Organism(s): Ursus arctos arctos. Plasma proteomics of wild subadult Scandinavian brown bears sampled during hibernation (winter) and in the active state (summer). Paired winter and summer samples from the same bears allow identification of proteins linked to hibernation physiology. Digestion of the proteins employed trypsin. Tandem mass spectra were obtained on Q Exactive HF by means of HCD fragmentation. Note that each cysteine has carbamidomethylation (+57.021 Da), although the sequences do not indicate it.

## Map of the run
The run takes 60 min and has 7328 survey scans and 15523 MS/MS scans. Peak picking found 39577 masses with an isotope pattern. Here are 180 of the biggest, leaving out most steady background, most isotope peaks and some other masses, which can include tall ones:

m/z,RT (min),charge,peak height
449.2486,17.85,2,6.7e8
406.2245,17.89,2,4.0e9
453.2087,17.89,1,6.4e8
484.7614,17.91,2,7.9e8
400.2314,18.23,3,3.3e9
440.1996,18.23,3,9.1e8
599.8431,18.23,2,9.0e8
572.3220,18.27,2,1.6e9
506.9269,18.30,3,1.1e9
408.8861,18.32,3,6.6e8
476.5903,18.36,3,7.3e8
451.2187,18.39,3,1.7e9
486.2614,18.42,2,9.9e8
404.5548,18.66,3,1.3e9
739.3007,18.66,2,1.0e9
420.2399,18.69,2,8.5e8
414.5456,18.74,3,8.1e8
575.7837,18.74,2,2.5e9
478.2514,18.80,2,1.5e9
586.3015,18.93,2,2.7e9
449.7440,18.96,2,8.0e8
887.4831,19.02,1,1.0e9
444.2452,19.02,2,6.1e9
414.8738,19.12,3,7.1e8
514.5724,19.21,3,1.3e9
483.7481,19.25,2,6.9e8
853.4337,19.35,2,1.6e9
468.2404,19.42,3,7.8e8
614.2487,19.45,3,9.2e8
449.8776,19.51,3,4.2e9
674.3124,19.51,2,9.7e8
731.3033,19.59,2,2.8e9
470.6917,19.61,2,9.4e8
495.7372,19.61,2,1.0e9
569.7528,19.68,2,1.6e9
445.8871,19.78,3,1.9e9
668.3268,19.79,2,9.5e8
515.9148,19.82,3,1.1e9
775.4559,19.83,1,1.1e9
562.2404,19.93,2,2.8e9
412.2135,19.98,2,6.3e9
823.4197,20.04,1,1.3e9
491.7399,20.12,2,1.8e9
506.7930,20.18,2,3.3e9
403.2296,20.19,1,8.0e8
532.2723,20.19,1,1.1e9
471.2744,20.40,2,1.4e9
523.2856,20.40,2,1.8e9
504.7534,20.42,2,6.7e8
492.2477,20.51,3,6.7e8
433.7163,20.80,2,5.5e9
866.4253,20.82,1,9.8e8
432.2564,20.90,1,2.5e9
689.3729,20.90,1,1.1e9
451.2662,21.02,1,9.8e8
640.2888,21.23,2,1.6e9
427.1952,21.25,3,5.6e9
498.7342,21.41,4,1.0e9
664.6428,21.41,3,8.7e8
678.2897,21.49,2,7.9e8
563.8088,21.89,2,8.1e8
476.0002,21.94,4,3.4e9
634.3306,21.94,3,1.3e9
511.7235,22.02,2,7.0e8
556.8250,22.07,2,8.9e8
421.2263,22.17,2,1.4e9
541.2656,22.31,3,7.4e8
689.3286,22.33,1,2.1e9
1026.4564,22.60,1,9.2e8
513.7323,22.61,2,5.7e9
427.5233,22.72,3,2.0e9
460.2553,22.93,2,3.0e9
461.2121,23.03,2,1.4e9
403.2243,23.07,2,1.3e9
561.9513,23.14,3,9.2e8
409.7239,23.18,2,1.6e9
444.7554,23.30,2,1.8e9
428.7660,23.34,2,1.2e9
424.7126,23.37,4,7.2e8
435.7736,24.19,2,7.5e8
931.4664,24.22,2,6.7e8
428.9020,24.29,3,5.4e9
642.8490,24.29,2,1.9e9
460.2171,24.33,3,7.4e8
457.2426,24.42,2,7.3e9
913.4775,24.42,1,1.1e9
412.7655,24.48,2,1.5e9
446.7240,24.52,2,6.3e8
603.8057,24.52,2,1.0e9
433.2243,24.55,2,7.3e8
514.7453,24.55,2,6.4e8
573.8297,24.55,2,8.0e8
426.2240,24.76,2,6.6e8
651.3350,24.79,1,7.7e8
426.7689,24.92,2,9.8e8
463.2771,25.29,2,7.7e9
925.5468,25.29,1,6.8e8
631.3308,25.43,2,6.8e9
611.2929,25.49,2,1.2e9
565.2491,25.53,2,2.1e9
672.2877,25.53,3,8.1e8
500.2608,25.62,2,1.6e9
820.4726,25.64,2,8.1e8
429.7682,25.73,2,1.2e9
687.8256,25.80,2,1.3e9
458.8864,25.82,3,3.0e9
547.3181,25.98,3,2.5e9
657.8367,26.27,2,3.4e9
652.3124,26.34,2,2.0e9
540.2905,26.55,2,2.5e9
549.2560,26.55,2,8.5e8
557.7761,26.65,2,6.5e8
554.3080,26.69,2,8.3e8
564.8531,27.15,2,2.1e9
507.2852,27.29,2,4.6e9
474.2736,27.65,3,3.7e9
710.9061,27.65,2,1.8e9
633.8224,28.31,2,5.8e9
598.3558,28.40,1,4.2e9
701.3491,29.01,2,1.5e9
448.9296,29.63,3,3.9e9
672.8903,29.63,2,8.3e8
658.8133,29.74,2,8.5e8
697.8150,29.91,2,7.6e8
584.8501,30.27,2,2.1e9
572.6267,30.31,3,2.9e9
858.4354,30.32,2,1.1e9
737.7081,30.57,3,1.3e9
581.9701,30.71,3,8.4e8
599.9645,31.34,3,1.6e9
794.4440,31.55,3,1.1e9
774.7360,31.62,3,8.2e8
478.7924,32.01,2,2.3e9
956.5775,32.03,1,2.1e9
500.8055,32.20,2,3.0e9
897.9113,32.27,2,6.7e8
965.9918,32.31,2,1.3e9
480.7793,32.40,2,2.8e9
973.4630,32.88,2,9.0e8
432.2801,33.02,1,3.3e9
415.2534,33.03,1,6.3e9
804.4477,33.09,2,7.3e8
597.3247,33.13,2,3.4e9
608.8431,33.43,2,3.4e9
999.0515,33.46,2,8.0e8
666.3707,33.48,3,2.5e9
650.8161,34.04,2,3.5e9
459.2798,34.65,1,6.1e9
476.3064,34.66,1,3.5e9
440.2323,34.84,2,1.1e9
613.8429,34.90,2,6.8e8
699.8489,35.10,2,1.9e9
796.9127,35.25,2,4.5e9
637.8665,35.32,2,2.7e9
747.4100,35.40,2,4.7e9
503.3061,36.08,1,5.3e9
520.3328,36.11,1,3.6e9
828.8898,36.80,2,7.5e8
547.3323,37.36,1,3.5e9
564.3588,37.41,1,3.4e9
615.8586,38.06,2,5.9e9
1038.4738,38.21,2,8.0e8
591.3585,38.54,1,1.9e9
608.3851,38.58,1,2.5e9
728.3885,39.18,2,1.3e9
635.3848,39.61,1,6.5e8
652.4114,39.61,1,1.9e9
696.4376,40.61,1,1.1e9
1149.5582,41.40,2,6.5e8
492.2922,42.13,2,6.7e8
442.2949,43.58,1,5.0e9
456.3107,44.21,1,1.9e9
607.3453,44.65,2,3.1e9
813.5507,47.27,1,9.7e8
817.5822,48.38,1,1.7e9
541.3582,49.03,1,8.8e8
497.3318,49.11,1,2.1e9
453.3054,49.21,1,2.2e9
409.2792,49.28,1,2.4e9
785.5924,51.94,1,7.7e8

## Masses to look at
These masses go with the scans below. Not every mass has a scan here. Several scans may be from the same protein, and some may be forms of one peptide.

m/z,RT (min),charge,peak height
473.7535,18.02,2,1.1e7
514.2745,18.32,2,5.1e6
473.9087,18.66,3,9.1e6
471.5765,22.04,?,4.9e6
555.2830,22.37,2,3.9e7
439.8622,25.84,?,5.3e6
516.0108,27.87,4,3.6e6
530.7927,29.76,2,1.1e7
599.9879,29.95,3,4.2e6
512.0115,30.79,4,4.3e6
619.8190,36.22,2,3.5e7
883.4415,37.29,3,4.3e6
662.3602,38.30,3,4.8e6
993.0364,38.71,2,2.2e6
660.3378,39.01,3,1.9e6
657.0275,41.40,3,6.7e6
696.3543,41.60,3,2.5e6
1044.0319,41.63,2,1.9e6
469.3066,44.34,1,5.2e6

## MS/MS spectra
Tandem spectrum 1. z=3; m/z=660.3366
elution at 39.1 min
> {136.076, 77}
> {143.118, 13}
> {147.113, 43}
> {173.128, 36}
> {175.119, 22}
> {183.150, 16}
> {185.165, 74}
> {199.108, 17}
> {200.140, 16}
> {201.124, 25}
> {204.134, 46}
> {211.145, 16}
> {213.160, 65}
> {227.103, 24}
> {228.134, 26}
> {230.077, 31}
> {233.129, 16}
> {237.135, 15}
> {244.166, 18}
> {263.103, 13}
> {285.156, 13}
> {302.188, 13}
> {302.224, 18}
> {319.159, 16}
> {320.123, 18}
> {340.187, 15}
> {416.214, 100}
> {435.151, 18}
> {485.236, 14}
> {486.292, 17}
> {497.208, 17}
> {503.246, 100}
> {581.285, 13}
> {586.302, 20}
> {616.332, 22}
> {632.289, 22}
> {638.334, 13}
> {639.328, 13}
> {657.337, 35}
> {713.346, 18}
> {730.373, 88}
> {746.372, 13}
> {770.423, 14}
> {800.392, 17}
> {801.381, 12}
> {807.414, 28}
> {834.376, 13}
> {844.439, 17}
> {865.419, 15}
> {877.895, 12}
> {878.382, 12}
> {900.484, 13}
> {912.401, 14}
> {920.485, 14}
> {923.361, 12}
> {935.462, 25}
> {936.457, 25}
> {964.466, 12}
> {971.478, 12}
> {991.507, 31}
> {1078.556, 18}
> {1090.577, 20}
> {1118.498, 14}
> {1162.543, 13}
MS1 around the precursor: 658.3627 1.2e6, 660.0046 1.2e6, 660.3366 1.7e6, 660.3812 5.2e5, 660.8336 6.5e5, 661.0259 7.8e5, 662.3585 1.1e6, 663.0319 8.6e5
Best match: VLVDGFDFANGINISPDGK via the M+1 peak
P(correct): 0.98
Could also be: -
Protein: Paraoxonase (PON1, A0A452QQ23, Ursus americanus)
Peak assignments:
  147.113 y1
  204.134 y2
  319.159 y3
  416.214 y4
  503.246 y5
  616.332 y6
  730.373 y7
  900.484 y9
  213.160 b2
  746.372 b7
  485.236 y5-H2O
  713.346 y7-NH3
  185.165 a2
  173.128 internal IS-CO
  200.140 internal IN-CO
  201.124 internal IS
  228.134 internal IN
  263.103 internal FD
  285.156 internal NGI
  320.123 internal DGF
  435.151 internal DGFD

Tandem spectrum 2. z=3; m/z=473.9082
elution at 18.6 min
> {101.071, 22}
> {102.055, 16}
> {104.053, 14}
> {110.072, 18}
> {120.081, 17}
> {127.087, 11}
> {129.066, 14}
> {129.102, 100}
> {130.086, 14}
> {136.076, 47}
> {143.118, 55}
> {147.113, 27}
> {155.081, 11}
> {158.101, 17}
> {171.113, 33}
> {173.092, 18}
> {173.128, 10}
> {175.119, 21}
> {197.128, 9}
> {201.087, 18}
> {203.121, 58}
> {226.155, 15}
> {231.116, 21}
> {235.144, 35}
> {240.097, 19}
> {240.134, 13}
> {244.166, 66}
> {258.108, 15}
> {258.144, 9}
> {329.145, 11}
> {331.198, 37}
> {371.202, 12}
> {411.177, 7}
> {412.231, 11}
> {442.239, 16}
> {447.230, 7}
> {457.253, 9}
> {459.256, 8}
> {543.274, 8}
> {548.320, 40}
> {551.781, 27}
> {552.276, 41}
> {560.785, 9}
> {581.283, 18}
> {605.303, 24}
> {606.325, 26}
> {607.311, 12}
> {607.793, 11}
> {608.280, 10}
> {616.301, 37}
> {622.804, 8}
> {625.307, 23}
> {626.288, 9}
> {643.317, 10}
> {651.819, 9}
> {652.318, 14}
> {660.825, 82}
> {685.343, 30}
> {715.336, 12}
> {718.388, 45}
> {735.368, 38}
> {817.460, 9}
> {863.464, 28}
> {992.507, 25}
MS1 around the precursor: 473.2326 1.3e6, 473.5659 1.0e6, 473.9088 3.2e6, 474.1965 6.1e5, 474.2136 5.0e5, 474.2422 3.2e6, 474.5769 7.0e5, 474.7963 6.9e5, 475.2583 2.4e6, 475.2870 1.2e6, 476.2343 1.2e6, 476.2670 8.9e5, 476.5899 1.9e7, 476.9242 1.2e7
Best match: VAEQEKEFQSPK
P(correct): 0.99
Could also be: -
Protein: Inter-alpha-trypsin inhibitor heavy chain 4 (ITIH4, A0A452RB11, Ursus americanus)
Peak assignments:
  147.113 y1
  244.166 y2
  331.198 y3
  459.256 y4
  606.325 y5
  735.368 y6
  863.464 y7
  992.507 y8
  560.785 y9^2+
  625.307 y10^2+
  660.825 y11^2+
  171.113 b2
  129.102 y1-H2O
  130.086 y1-NH3
  226.155 y2-H2O
  551.781 y9-H2O^2+
  552.276 y9-NH3^2+
  616.301 y10-H2O^2+
  651.819 y11-H2O^2+
  652.318 y11-NH3^2+
  143.118 a2
  173.092 internal AE-CO
  201.087 internal AE
  240.097 internal EQ-H2O
  240.134 internal EK-H2O
  258.108 internal EQ
  258.144 internal EK
  329.145 internal AEQ
  101.071 Q immonium
  102.055 E immonium
  120.081 F immonium

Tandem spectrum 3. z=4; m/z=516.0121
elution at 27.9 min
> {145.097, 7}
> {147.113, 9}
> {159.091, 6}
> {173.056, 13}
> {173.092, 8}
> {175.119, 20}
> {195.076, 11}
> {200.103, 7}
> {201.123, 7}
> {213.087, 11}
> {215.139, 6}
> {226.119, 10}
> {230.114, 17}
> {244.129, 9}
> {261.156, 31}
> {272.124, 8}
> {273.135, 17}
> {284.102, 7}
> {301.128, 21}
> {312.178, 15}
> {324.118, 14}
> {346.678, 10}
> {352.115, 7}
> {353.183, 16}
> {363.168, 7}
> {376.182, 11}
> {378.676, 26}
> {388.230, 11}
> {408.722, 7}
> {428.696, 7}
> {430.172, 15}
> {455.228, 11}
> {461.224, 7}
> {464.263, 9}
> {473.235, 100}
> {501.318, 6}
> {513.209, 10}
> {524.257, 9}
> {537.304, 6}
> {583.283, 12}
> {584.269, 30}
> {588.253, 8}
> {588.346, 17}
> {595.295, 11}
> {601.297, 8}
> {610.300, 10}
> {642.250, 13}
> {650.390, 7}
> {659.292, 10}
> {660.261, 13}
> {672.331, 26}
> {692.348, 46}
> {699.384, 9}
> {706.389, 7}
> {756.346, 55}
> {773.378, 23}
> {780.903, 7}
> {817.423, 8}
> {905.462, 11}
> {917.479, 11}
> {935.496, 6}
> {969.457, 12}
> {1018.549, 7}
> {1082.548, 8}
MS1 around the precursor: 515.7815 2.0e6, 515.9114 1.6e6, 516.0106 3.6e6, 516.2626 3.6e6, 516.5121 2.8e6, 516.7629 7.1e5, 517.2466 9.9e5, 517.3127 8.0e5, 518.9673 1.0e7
Best match: DGVTQELVHLNVPAM[Oxidation]EHR
P(correct): 0.99
Could also be: -
Protein: Alpha-1-B glycoprotein (A1BG, A0A452RZP9, Ursus americanus)
Peak assignments:
  175.119 y1
  312.178 y2
  588.253 y4
  659.292 y5
  756.346 y6
  378.676 y6^2+
  969.457 y8
  1082.548 y9
  610.300 y10^2+
  780.903 y13^2+
  173.056 b2
  272.124 b3
  524.257 y4-CH4SO
  692.348 y6-CH4SO
  346.678 y6-CH4SO^2+
  905.462 y8-CH4SO
  1018.549 y9-CH4SO
  601.297 y10-H2O^2+
  595.295 b11-NH3^2+
  244.129 a3
  464.263 internal VHLN
Probable second peptide in the scan: NWETEITAQPDGGK (3+), giving y1 147.113, y3 261.156, b2 301.128, y4 376.182, b3 430.172, y5 473.235, b5 660.261, y7 672.331, y8 773.378

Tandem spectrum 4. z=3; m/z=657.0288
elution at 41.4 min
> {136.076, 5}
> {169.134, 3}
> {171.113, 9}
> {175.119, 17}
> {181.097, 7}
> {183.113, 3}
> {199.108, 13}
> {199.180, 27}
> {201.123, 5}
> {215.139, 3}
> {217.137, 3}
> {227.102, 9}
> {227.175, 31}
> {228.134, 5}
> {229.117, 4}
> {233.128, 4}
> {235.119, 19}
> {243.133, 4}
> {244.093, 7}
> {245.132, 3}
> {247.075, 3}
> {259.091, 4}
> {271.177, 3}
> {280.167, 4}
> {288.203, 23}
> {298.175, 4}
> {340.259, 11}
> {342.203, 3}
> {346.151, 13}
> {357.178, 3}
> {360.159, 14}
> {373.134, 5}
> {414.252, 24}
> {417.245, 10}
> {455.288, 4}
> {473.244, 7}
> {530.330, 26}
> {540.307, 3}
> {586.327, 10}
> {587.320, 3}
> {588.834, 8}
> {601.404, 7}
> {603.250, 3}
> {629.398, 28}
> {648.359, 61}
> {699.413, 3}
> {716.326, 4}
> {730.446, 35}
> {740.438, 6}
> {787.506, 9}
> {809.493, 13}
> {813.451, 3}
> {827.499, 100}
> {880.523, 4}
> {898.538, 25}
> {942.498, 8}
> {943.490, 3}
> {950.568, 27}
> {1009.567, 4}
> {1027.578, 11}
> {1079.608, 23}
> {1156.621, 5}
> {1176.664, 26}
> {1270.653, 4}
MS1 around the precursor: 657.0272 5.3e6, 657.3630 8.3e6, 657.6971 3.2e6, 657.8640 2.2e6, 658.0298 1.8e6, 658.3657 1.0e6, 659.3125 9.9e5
Best match: ILLMDLNEEAPTVLELR
P(correct): 0.99
Could also be: -
Protein: Paraoxonase (PON1, A0A452QQ23, Ursus americanus)
Peak assignments:
  175.119 y1
  288.203 y2
  417.245 y3
  530.330 y4
  629.398 y5
  730.446 y6
  827.499 y7
  414.252 y7^2+
  898.538 y8
  1027.578 y9
  1156.621 y10
  1270.653 y11
  227.175 b2
  340.259 b3
  586.327 b5
  699.413 b6
  813.451 b7
  942.498 b8
  271.177 y2-NH3
  809.493 y7-H2O
  880.523 y8-H2O
  1009.567 y9-H2O
  199.180 a2
  171.113 internal PT-CO
  181.097 internal PT-H2O
  183.113 internal TV-H2O
  199.108 internal PT
  201.123 internal TV
  215.139 internal LE-CO
  217.137 internal LM-CO
  228.134 internal LN
  229.117 internal DL
  243.133 internal LE
  244.093 internal NE
  245.132 internal LM
  247.075 internal MD
  259.091 internal EE
  280.167 internal PTV-H2O
  298.175 internal PTV
  342.203 internal VLE
  357.178 internal LNE
  360.159 internal LMD
  373.134 internal NEE
  455.288 internal VLEL
  473.244 internal LLMD
Probable second peptide in the scan: HPEYSVSLLLR (2+), giving b2 235.119, y5 601.404, y7 787.506, y8 950.568, y9 1079.608, y10 1176.664

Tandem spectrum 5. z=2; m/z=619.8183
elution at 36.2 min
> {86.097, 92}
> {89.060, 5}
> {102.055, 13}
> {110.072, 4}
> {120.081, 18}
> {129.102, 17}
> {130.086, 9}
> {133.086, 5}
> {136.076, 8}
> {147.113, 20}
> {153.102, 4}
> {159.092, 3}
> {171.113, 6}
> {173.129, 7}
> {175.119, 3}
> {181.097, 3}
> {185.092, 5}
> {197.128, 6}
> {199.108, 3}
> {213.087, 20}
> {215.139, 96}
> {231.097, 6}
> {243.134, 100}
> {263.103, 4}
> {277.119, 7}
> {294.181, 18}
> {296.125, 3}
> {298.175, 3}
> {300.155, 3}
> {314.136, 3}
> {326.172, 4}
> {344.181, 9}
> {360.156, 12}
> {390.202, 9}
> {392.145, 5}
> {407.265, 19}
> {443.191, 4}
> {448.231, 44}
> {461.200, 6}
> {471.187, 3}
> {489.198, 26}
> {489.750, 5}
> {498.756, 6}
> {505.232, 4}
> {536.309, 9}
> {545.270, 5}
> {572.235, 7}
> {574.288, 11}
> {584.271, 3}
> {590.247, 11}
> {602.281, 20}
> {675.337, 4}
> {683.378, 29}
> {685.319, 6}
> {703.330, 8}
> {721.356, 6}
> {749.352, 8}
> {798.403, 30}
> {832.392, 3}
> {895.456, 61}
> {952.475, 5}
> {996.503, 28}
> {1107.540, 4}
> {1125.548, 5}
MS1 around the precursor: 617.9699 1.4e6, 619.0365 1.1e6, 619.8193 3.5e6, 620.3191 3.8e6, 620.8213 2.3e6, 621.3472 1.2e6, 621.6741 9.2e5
Best match: LETPDFELFK
P(correct): 0.99
Could also be: -
Protein: Alpha-1-B glycoprotein (A1BG, A0A452RZP9, Ursus americanus)
Peak assignments:
  147.113 y1
  294.181 y2
  407.265 y3
  536.309 y4
  683.378 y5
  798.403 y6
  895.456 y7
  448.231 y7^2+
  996.503 y8
  498.756 y8^2+
  1125.548 y9
  243.134 b2
  344.181 b3
  703.330 b6
  129.102 y1-H2O
  130.086 y1-NH3
  489.750 y8-H2O^2+
  1107.540 y9-H2O
  326.172 b3-H2O
  685.319 b6-H2O
  215.139 a2
  675.337 a6
  171.113 internal TP-CO
  181.097 internal TP-H2O
  185.092 internal PD-CO
  199.108 internal TP
  213.087 internal PD
  231.097 internal ET
  263.103 internal DF
  277.119 internal FE
  296.125 internal TPD-H2O
  314.136 internal TPD
  360.156 internal PDF
  390.202 internal FEL
  392.145 internal DFE
  461.200 internal TPDF
  489.198 internal PDFE
  505.232 internal DFEL
  602.281 internal PDFEL
  749.352 internal PDFELF
  86.097 L/I immonium
  102.055 E immonium
  120.081 F immonium

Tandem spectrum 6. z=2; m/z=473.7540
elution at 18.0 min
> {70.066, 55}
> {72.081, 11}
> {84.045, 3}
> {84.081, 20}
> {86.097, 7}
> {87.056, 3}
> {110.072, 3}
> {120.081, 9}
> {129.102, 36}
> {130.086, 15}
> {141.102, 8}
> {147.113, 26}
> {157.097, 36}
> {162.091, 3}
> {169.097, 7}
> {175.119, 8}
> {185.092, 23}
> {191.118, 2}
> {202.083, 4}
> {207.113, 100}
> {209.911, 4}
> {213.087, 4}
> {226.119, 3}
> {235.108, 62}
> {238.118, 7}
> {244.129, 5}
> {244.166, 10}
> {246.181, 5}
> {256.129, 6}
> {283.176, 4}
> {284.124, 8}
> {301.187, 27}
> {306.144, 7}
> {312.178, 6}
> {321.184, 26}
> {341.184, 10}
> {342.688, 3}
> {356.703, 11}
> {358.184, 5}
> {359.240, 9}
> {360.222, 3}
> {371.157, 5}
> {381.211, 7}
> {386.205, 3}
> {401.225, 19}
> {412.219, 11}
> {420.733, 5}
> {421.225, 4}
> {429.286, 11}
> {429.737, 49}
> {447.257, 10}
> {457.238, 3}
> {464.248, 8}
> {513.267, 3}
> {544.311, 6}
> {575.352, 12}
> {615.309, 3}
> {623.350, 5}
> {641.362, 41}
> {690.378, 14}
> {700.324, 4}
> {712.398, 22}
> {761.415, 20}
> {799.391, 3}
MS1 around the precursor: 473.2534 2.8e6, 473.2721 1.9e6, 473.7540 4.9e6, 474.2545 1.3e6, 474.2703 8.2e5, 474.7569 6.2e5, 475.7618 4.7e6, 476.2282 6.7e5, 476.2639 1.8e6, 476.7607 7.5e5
Best match: SFAPDKPGK
P(correct): 0.99
Could also be: -
Protein: Paraoxonase (PON1, A0A452QQ23, Ursus americanus)
Peak assignments:
  147.113 y1
  301.187 y3
  429.286 y4
  544.311 y5
  641.362 y6
  321.184 y6^2+
  712.398 y7
  356.703 y7^2+
  235.108 b2
  306.144 b3
  129.102 y1-H2O
  130.086 y1-NH3
  283.176 y3-H2O
  623.350 y6-H2O
  312.178 y6-H2O^2+
  207.113 a2
  141.102 internal AP-CO
  169.097 internal AP
  185.092 internal PD-CO
  213.087 internal PD
  244.129 internal DK
  284.124 internal APD
  341.184 internal PDK
  412.219 internal APDK
  70.066 P immonium
  84.081 K-NH3 immonium
  120.081 F immonium

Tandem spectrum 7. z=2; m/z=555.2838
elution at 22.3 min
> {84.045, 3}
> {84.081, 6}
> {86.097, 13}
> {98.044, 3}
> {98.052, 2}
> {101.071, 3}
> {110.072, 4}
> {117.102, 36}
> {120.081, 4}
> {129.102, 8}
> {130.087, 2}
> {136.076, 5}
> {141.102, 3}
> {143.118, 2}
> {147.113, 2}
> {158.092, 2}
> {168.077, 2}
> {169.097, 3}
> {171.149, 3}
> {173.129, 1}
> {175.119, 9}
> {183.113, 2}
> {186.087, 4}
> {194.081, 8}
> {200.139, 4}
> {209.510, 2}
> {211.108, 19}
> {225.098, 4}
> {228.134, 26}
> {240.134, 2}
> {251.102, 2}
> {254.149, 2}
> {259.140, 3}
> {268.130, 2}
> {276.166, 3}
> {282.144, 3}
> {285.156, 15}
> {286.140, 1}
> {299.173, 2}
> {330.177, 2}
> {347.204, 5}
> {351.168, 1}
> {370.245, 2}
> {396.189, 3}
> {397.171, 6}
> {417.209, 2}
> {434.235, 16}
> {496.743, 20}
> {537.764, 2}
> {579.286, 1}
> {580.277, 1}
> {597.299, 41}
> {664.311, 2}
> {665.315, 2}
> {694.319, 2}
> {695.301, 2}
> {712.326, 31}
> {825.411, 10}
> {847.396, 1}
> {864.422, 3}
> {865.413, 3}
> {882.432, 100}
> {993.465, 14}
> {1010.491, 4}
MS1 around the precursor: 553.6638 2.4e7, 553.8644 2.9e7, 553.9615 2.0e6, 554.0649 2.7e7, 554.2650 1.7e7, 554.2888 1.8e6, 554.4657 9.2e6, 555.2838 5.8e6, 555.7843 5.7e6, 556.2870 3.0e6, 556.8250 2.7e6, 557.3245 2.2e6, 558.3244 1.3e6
Best match: VQGLDYSATR
P(correct): 0.99
Could also be: -
Protein: Inter-alpha-trypsin inhibitor heavy chain 4 (ITIH4, A0A452RB11, Ursus americanus)
Peak assignments:
  175.119 y1
  276.166 y2
  347.204 y3
  434.235 y4
  597.299 y5
  712.326 y6
  825.411 y7
  882.432 y8
  1010.491 y9
  228.134 b2
  285.156 b3
  158.092 y1-NH3
  259.140 y2-NH3
  330.177 y3-NH3
  417.209 y4-NH3
  579.286 y5-H2O
  580.277 y5-NH3
  694.319 y6-H2O
  695.301 y6-NH3
  864.422 y8-H2O
  865.413 y8-NH3
  993.465 y9-NH3
  496.743 y9-H2O^2+
  211.108 b2-NH3
  268.130 b3-NH3
  200.139 a2
  186.087 internal QG
  251.102 internal YS
  286.140 internal GLD
  299.173 internal QGL
  84.045 Q-NH3 immonium
  86.097 L/I immonium
  101.071 Q immonium
  136.076 Y immonium

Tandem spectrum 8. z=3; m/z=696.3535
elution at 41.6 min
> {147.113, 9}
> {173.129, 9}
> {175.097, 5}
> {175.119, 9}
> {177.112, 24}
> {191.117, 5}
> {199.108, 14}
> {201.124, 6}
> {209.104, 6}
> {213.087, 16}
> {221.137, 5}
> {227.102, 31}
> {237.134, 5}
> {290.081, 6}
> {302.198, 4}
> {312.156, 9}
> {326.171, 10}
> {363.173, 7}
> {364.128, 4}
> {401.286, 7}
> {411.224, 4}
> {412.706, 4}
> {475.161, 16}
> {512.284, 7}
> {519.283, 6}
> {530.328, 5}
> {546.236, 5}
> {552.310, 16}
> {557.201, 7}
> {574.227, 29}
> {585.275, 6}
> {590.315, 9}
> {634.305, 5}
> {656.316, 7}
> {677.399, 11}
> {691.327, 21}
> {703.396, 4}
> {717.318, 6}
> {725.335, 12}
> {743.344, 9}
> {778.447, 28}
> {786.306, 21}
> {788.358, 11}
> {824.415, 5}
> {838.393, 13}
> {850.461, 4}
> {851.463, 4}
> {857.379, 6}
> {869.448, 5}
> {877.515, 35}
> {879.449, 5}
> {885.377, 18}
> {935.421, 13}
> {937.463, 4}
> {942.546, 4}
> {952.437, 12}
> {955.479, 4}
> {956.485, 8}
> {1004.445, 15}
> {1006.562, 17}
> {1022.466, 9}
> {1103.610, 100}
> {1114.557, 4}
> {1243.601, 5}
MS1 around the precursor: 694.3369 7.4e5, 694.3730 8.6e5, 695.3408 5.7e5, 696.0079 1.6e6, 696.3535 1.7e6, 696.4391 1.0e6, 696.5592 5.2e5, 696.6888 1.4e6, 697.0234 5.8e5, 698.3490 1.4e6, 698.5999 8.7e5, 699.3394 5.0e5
Best match: CEGQVPDVVPEVTFELLR
P(correct): 0.99
Could also be: -
Protein: a variant or close relative of Alpha-1-B glycoprotein (A1BG, A0A452RZP9, Ursus americanus)
Peak assignments:
  175.119 y1
  401.286 y3
  530.328 y4
  677.399 y5
  778.447 y6
  877.515 y7
  1006.562 y8
  1103.610 y9
  552.310 y9^2+
  290.081 b2
  475.161 b4
  574.227 b5
  786.306 b7
  885.377 b8
  557.201 b5-NH3
  546.236 a5
  857.379 a8
  173.129 internal VT-CO
  199.108 internal PE-CO
  201.124 internal VT
  213.087 internal PD
  227.102 internal PE
  312.156 internal VPD
  326.171 internal VPE
  411.224 internal VPDV
Probable second peptide in the scan: HAFTGAASVESASGEAVHVEK (3+), giving y1 147.113, b2 209.104, y4 512.284, b6 585.275, b7 656.316, b8 743.344, y9 955.479

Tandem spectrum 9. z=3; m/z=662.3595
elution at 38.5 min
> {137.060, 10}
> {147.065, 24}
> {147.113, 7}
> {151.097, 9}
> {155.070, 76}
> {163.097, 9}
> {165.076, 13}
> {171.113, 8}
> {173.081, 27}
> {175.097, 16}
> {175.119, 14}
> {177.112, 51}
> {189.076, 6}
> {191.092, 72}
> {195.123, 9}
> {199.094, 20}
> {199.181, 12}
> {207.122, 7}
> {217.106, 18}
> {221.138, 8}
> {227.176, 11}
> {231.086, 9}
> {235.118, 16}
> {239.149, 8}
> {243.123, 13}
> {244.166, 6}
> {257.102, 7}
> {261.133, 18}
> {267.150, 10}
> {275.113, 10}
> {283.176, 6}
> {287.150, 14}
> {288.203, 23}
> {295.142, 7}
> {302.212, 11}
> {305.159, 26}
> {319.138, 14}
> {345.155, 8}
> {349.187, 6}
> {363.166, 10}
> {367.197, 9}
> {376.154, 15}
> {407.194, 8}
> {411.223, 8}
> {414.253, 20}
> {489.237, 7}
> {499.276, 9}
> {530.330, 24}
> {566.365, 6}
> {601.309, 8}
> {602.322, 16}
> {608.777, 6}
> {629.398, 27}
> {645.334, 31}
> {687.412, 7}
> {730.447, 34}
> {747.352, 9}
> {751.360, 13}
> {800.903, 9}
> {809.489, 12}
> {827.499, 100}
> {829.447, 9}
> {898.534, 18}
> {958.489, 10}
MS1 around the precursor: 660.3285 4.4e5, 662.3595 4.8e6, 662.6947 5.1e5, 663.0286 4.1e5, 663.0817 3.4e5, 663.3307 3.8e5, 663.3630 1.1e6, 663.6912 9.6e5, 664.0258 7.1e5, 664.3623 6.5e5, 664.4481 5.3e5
Against scan 4, this peptide measures about 15.99 Da heavier. Recurring here: that scan's y1, y2, y4, y5, y6, y7, y7^2+ and y8. Moved by the same mass: scan 4's b5 to 602.322, b7 to 829.447, b8 to 958.489.
Best match: ILLM[Oxidation]DLNEEAPTVLELR
P(correct): 0.99
Could also be: -
Protein: Paraoxonase (PON1, A0A452QQ23, Ursus americanus)
Peak assignments:
  175.119 y1
  288.203 y2
  530.330 y4
  629.398 y5
  730.447 y6
  827.499 y7
  414.253 y7^2+
  898.534 y8
  227.176 b2
  602.322 b5
  829.447 b7
  958.489 b8
  809.489 y7-H2O
  199.181 a2
  376.154 internal LM[Oxidation]D
  489.237 internal LLM[Oxidation]D

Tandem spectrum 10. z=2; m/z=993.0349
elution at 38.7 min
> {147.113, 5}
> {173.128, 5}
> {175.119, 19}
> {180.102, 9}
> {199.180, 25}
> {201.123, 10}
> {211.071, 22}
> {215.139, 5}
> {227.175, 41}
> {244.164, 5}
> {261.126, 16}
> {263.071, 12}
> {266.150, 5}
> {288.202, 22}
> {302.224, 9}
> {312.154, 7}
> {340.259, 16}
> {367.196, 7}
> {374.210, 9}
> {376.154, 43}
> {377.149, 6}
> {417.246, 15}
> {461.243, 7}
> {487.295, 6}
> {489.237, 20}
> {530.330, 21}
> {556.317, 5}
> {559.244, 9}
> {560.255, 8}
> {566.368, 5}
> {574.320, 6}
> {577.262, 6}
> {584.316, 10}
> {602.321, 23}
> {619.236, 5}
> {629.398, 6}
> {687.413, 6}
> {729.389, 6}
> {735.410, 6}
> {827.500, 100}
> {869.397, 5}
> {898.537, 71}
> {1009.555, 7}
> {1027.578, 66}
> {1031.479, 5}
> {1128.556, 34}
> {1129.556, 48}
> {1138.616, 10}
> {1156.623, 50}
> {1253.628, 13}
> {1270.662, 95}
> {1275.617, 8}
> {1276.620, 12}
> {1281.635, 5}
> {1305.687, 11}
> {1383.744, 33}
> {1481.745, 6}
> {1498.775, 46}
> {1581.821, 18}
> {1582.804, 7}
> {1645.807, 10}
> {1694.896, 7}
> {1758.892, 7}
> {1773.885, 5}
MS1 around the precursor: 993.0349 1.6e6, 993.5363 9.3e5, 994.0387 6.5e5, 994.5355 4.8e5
Same neutral mass as scan 9, at another charge and at about the same time. The peaks in common include that scan's b2, b5, y1, y2, y4, y5, y7 and y8.
Best match: ILLM[Oxidation]DLNEEAPTVLELR
P(correct): 0.99
Could also be: -
Protein: Paraoxonase (PON1, A0A452QQ23, Ursus americanus)
Peak assignments:
  175.119 y1
  288.202 y2
  417.246 y3
  530.330 y4
  629.398 y5
  827.500 y7
  898.537 y8
  1027.578 y9
  1156.623 y10
  1270.662 y11
  1383.744 y12
  1498.775 y13
  1645.807 y14
  1758.892 y15
  227.175 b2
  340.259 b3
  487.295 b4
  602.321 b5
  1138.616 y10-H2O
  1253.628 y11-NH3
  1481.745 y13-NH3
  1581.821 y14-CH4SO
  1694.896 y15-CH4SO
  584.316 b5-H2O
  199.180 a2
  173.128 internal TV-CO
  201.123 internal TV
  261.126 internal LM[Oxidation]
  263.071 internal M[Oxidation]D
  374.210 internal LLM[Oxidation]
  376.154 internal LM[Oxidation]D
  489.237 internal LLM[Oxidation]D

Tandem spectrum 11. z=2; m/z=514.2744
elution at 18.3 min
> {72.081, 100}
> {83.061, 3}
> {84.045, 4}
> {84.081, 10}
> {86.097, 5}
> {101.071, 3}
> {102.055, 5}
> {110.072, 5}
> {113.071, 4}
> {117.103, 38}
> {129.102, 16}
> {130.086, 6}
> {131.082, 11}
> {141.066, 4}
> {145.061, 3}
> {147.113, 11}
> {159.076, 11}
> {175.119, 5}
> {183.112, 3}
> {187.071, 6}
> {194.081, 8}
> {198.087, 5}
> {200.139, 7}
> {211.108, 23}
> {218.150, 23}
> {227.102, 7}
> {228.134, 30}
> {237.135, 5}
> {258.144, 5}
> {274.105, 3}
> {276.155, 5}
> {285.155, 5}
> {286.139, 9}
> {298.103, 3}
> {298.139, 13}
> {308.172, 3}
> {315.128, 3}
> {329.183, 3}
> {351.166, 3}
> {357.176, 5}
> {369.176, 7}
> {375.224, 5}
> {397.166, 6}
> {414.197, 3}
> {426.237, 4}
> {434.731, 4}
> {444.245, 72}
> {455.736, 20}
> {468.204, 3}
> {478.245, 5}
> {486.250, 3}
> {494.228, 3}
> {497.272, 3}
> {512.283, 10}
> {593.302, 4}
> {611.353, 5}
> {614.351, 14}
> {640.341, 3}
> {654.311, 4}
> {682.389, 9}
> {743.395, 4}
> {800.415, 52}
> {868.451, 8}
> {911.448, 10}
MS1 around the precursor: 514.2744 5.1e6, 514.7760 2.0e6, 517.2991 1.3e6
Best match: VQGEVAPEAK
P(correct): 0.99
Could also be: -
Protein: Galectin (LGALS1, A0A452S368, Ursus americanus)
Peak assignments:
  147.113 y1
  218.150 y2
  444.245 y4
  258.144 y5^2+
  614.351 y6
  743.395 y7
  800.415 y8
  228.134 b2
  285.155 b3
  414.197 b4
  129.102 y1-H2O
  130.086 y1-NH3
  329.183 y3-H2O
  426.237 y4-H2O
  497.272 y5-H2O
  911.448 y9-NH3
  455.736 y9-H2O^2+
  211.108 b2-NH3
  200.139 a2
  159.076 internal GE-CO
  187.071 internal GE
  227.102 internal PE
  286.139 internal GEV
  298.139 internal APE
  315.128 internal QGE
  357.176 internal GEVA
  369.176 internal APEA
  72.081 V immonium
  84.045 E-H2O immonium
  84.081 K-NH3 immonium
  101.071 Q immonium
  102.055 E immonium

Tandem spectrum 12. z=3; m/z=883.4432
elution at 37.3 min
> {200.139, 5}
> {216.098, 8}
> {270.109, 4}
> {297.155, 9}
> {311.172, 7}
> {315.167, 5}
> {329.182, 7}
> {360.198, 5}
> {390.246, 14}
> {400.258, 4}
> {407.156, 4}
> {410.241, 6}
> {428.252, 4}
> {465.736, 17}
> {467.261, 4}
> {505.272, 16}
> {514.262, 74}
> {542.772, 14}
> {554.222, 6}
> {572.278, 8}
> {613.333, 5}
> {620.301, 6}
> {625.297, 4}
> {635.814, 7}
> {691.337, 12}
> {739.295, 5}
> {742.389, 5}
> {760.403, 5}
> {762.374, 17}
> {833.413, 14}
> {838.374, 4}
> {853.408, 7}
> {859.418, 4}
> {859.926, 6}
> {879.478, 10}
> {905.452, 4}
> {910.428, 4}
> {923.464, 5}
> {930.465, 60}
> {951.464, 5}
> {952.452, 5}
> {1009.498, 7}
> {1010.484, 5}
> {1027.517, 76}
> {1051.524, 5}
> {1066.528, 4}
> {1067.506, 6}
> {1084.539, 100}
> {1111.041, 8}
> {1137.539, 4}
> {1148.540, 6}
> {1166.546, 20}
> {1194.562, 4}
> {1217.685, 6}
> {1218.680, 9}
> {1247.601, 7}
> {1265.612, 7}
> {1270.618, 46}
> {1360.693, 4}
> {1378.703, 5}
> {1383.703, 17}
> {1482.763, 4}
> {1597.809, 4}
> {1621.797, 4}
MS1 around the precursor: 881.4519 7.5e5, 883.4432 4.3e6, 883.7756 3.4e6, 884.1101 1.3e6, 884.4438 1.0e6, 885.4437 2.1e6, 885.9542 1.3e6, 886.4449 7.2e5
Best match: VGGTLGQFYQDVLWGPPAAADDSKR
P(correct): 0.99
Could also be: -
Protein: Inter-alpha-trypsin inhibitor heavy chain 4 (ITIH4, A0A452RB11, Ursus americanus)
Peak assignments:
  390.246 y3
  505.272 y4
  620.301 y5
  691.337 y6
  762.374 y7
  833.413 y8
  930.465 y9
  465.736 y9^2+
  1027.517 y10
  514.262 y10^2+
  1084.539 y11
  542.772 y11^2+
  1270.618 y12
  635.814 y12^2+
  1383.703 y13
  1482.763 y14
  1597.809 y15
  1111.041 y20^2+
  315.167 b4
  428.252 b5
  613.333 b7
  760.403 b8
  923.464 b9
  1051.524 b10
  1166.546 b11
  1265.612 b12
  1378.703 b13
  1621.797 b15
  1009.498 y10-H2O
  1010.484 y10-NH3
  1066.528 y11-H2O
  1067.506 y11-NH3
  297.155 b4-H2O
  410.241 b5-H2O
  467.261 b6-H2O
  742.389 b8-H2O
  905.452 b9-H2O
  1148.540 b11-H2O
  1247.601 b12-H2O
  1360.693 b13-H2O
  400.258 a5
  216.098 internal GGT
  311.172 internal PAAA
  329.182 internal GGTL
  407.156 internal YQD
  554.222 internal FYQD

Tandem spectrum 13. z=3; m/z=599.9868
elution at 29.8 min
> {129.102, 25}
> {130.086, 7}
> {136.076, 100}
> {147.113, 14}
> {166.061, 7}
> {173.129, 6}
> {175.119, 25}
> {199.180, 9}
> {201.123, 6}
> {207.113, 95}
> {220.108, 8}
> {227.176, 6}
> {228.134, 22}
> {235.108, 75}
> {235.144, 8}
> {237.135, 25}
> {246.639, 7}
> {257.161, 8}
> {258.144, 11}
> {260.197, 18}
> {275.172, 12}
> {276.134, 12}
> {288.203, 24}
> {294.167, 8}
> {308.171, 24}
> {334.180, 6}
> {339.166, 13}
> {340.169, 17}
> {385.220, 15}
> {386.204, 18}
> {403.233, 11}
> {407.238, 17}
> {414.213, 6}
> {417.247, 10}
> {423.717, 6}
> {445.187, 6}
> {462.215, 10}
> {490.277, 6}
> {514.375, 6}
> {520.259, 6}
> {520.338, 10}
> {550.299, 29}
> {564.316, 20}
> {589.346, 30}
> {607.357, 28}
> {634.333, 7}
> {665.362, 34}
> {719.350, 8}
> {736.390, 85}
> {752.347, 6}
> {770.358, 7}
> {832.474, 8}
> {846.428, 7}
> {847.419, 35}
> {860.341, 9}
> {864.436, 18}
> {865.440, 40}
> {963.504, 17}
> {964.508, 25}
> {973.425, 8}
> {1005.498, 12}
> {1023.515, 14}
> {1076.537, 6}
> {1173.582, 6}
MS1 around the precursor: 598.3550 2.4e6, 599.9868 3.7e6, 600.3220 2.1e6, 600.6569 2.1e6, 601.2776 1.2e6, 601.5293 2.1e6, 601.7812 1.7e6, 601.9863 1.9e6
Best match: VHAVLSPAGTEATFELR
P(correct): 0.99
Could also be: -
Protein: Alpha-1-B glycoprotein (A1BG, A0A452RZP9, Ursus americanus)
Peak assignments:
  175.119 y1
  288.203 y2
  417.247 y3
  564.316 y4
  665.362 y5
  736.390 y6
  865.440 y7
  1023.515 y9
  237.135 b2
  308.171 b3
  407.238 b4
  607.357 b6
  832.474 b9
  847.419 y7-H2O
  1005.498 y9-H2O
  1076.537 y10-H2O
  1173.582 y11-H2O
  589.346 b6-H2O

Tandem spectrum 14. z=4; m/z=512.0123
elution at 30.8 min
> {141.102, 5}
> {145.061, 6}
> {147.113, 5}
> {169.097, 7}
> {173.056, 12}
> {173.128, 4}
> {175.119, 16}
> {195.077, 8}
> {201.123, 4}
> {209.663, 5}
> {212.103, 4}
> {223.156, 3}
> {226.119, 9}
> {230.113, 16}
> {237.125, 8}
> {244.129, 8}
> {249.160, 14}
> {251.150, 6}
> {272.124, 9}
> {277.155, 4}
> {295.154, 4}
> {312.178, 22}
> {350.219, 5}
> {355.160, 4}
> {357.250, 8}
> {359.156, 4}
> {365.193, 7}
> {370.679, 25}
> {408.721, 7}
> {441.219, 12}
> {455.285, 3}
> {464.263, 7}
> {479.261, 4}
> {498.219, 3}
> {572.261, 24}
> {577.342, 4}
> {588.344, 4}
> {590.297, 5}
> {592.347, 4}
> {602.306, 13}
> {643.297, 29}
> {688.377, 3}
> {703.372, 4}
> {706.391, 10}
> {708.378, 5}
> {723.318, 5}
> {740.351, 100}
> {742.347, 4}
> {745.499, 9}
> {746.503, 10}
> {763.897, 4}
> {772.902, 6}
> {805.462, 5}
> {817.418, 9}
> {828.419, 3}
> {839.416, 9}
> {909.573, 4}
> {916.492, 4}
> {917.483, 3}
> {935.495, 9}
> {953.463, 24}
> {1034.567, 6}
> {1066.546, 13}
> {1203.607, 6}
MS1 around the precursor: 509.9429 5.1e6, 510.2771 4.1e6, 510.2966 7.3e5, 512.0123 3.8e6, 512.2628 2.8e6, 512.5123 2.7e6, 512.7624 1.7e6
Against scan 3, this peptide measures about 16.00 Da lighter. Recurring here: scan 3's b2, b3, y1 and y2. Moved by the same mass, divided by the ion's charge: scan 3's y4 to 572.261, y5 to 643.297, y6 to 740.351, y6^2+ to 370.679, y8 to 953.463.
Best match: DGVTQELVHLNVPAMEHR
P(correct): 0.99
Could also be: -
Protein: Alpha-1-B glycoprotein (A1BG, A0A452RZP9, Ursus americanus)
Peak assignments:
  175.119 y1
  312.178 y2
  441.219 y3
  572.261 y4
  643.297 y5
  740.351 y6
  370.679 y6^2+
  839.416 y7
  953.463 y8
  1066.546 y9
  1203.607 y10
  602.306 y10^2+
  708.378 y12^2+
  772.902 y13^2+
  173.056 b2
  272.124 b3
  295.154 y2-NH3
  723.318 y6-NH3
  763.897 y13-H2O^2+
  828.419 y14-NH3^2+
  355.160 b4-H2O
  145.061 a2
  244.129 a3
  141.102 internal PA-CO
  169.097 internal PA
  173.128 internal VT-CO
  201.123 internal VT
  212.103 internal TQ-H2O
  223.156 internal HL-CO
  230.113 internal TQ
  251.150 internal HL
  350.219 internal LVH
  359.156 internal TQE
  365.193 internal HLN
  464.263 internal VHLN
  479.261 internal ELVH

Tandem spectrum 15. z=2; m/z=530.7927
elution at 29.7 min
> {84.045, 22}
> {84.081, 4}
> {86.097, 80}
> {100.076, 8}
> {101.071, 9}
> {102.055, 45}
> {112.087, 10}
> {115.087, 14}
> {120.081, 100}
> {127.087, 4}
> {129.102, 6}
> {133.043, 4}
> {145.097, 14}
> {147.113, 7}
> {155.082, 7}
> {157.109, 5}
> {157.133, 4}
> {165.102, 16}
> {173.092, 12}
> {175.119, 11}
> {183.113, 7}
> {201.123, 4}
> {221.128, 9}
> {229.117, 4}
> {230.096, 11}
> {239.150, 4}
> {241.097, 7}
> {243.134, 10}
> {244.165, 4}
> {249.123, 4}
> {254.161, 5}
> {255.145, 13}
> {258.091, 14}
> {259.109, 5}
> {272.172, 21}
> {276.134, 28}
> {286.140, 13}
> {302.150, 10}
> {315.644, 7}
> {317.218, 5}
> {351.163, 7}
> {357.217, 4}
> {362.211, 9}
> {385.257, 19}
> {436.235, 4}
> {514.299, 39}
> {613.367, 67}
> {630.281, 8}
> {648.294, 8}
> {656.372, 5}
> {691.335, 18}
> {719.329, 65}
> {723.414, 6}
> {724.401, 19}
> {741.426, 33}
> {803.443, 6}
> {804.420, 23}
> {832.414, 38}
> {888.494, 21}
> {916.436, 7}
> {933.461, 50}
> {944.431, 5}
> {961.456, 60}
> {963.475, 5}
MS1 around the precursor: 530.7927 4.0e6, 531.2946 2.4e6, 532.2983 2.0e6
Best match: ATFQVELPR
P(correct): 0.99
Could also be: -
Protein: Inter-alpha-trypsin inhibitor heavy chain 4 (ITIH4, A0A452RB11, Ursus americanus)
Peak assignments:
  175.119 y1
  272.172 y2
  385.257 y3
  514.299 y4
  613.367 y5
  741.426 y6
  888.494 y7
  173.092 b2
  157.109 y1-H2O
  254.161 y2-H2O
  255.145 y2-NH3
  723.414 y6-H2O
  724.401 y6-NH3
  362.211 y6-H2O^2+
  436.235 y7-NH3^2+
  155.082 b2-H2O
  302.150 b3-H2O
  145.097 a2
  201.123 internal VE-CO
  221.128 internal TF-CO
  229.117 internal VE
  243.134 internal EL
  249.123 internal TF
  276.134 internal FQ
  84.045 E-H2O immonium
  86.097 L/I immonium
  101.071 Q immonium
  102.055 E immonium
  112.087 R-NH3 immonium
  120.081 F immonium

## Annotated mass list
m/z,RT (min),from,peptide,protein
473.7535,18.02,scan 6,SFAPDKPGK,PON1
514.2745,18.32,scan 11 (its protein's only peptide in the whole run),VQGEVAPEAK,LGALS1 (rests on one peptide)
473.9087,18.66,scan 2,VAEQEKEFQSPK,ITIH4
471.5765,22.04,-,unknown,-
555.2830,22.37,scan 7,VQGLDYSATR,ITIH4
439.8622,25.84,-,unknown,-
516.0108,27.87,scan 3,DGVTQELVHLNVPAM[Oxidation]EHR,A1BG
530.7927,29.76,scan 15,ATFQVELPR,ITIH4
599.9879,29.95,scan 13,VHAVLSPAGTEATFELR,A1BG
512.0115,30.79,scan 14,DGVTQELVHLNVPAMEHR,A1BG
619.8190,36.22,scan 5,LETPDFELFK,A1BG
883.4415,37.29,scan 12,VGGTLGQFYQDVLWGPPAAADDSKR,ITIH4
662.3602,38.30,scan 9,ILLM[Oxidation]DLNEEAPTVLELR,PON1
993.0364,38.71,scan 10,ILLM[Oxidation]DLNEEAPTVLELR,PON1
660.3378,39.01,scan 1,VLVDGFDFANGINISPDGK via the M+1 peak,PON1
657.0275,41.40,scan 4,ILLMDLNEEAPTVLELR,PON1
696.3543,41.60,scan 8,CEGQVPDVVPEVTFELLR,a variant or close relative of A1BG
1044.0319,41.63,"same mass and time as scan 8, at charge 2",CEGQVPDVVPEVTFELLR,a variant or close relative of A1BG
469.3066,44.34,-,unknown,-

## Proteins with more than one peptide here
- Scans 1, 4, 6, 9 and 10: 3 peptides of Paraoxonase (PON1, A0A452QQ23, Ursus americanus). These scans cover residues 76-101 and 215-233 of its 355 residues.
- Scans 2, 7, 12 and 15: 4 peptides of Inter-alpha-trypsin inhibitor heavy chain 4 (ITIH4, A0A452RB11, Ursus americanus). These scans cover residues 67-75, 525-536, 885-909 and 913-922 of its 944 residues.
- Scans 3, 5, 8, 13 and 14: 4 peptides of Alpha-1-B glycoprotein (A1BG, A0A452RZP9, Ursus americanus) or of its close relatives.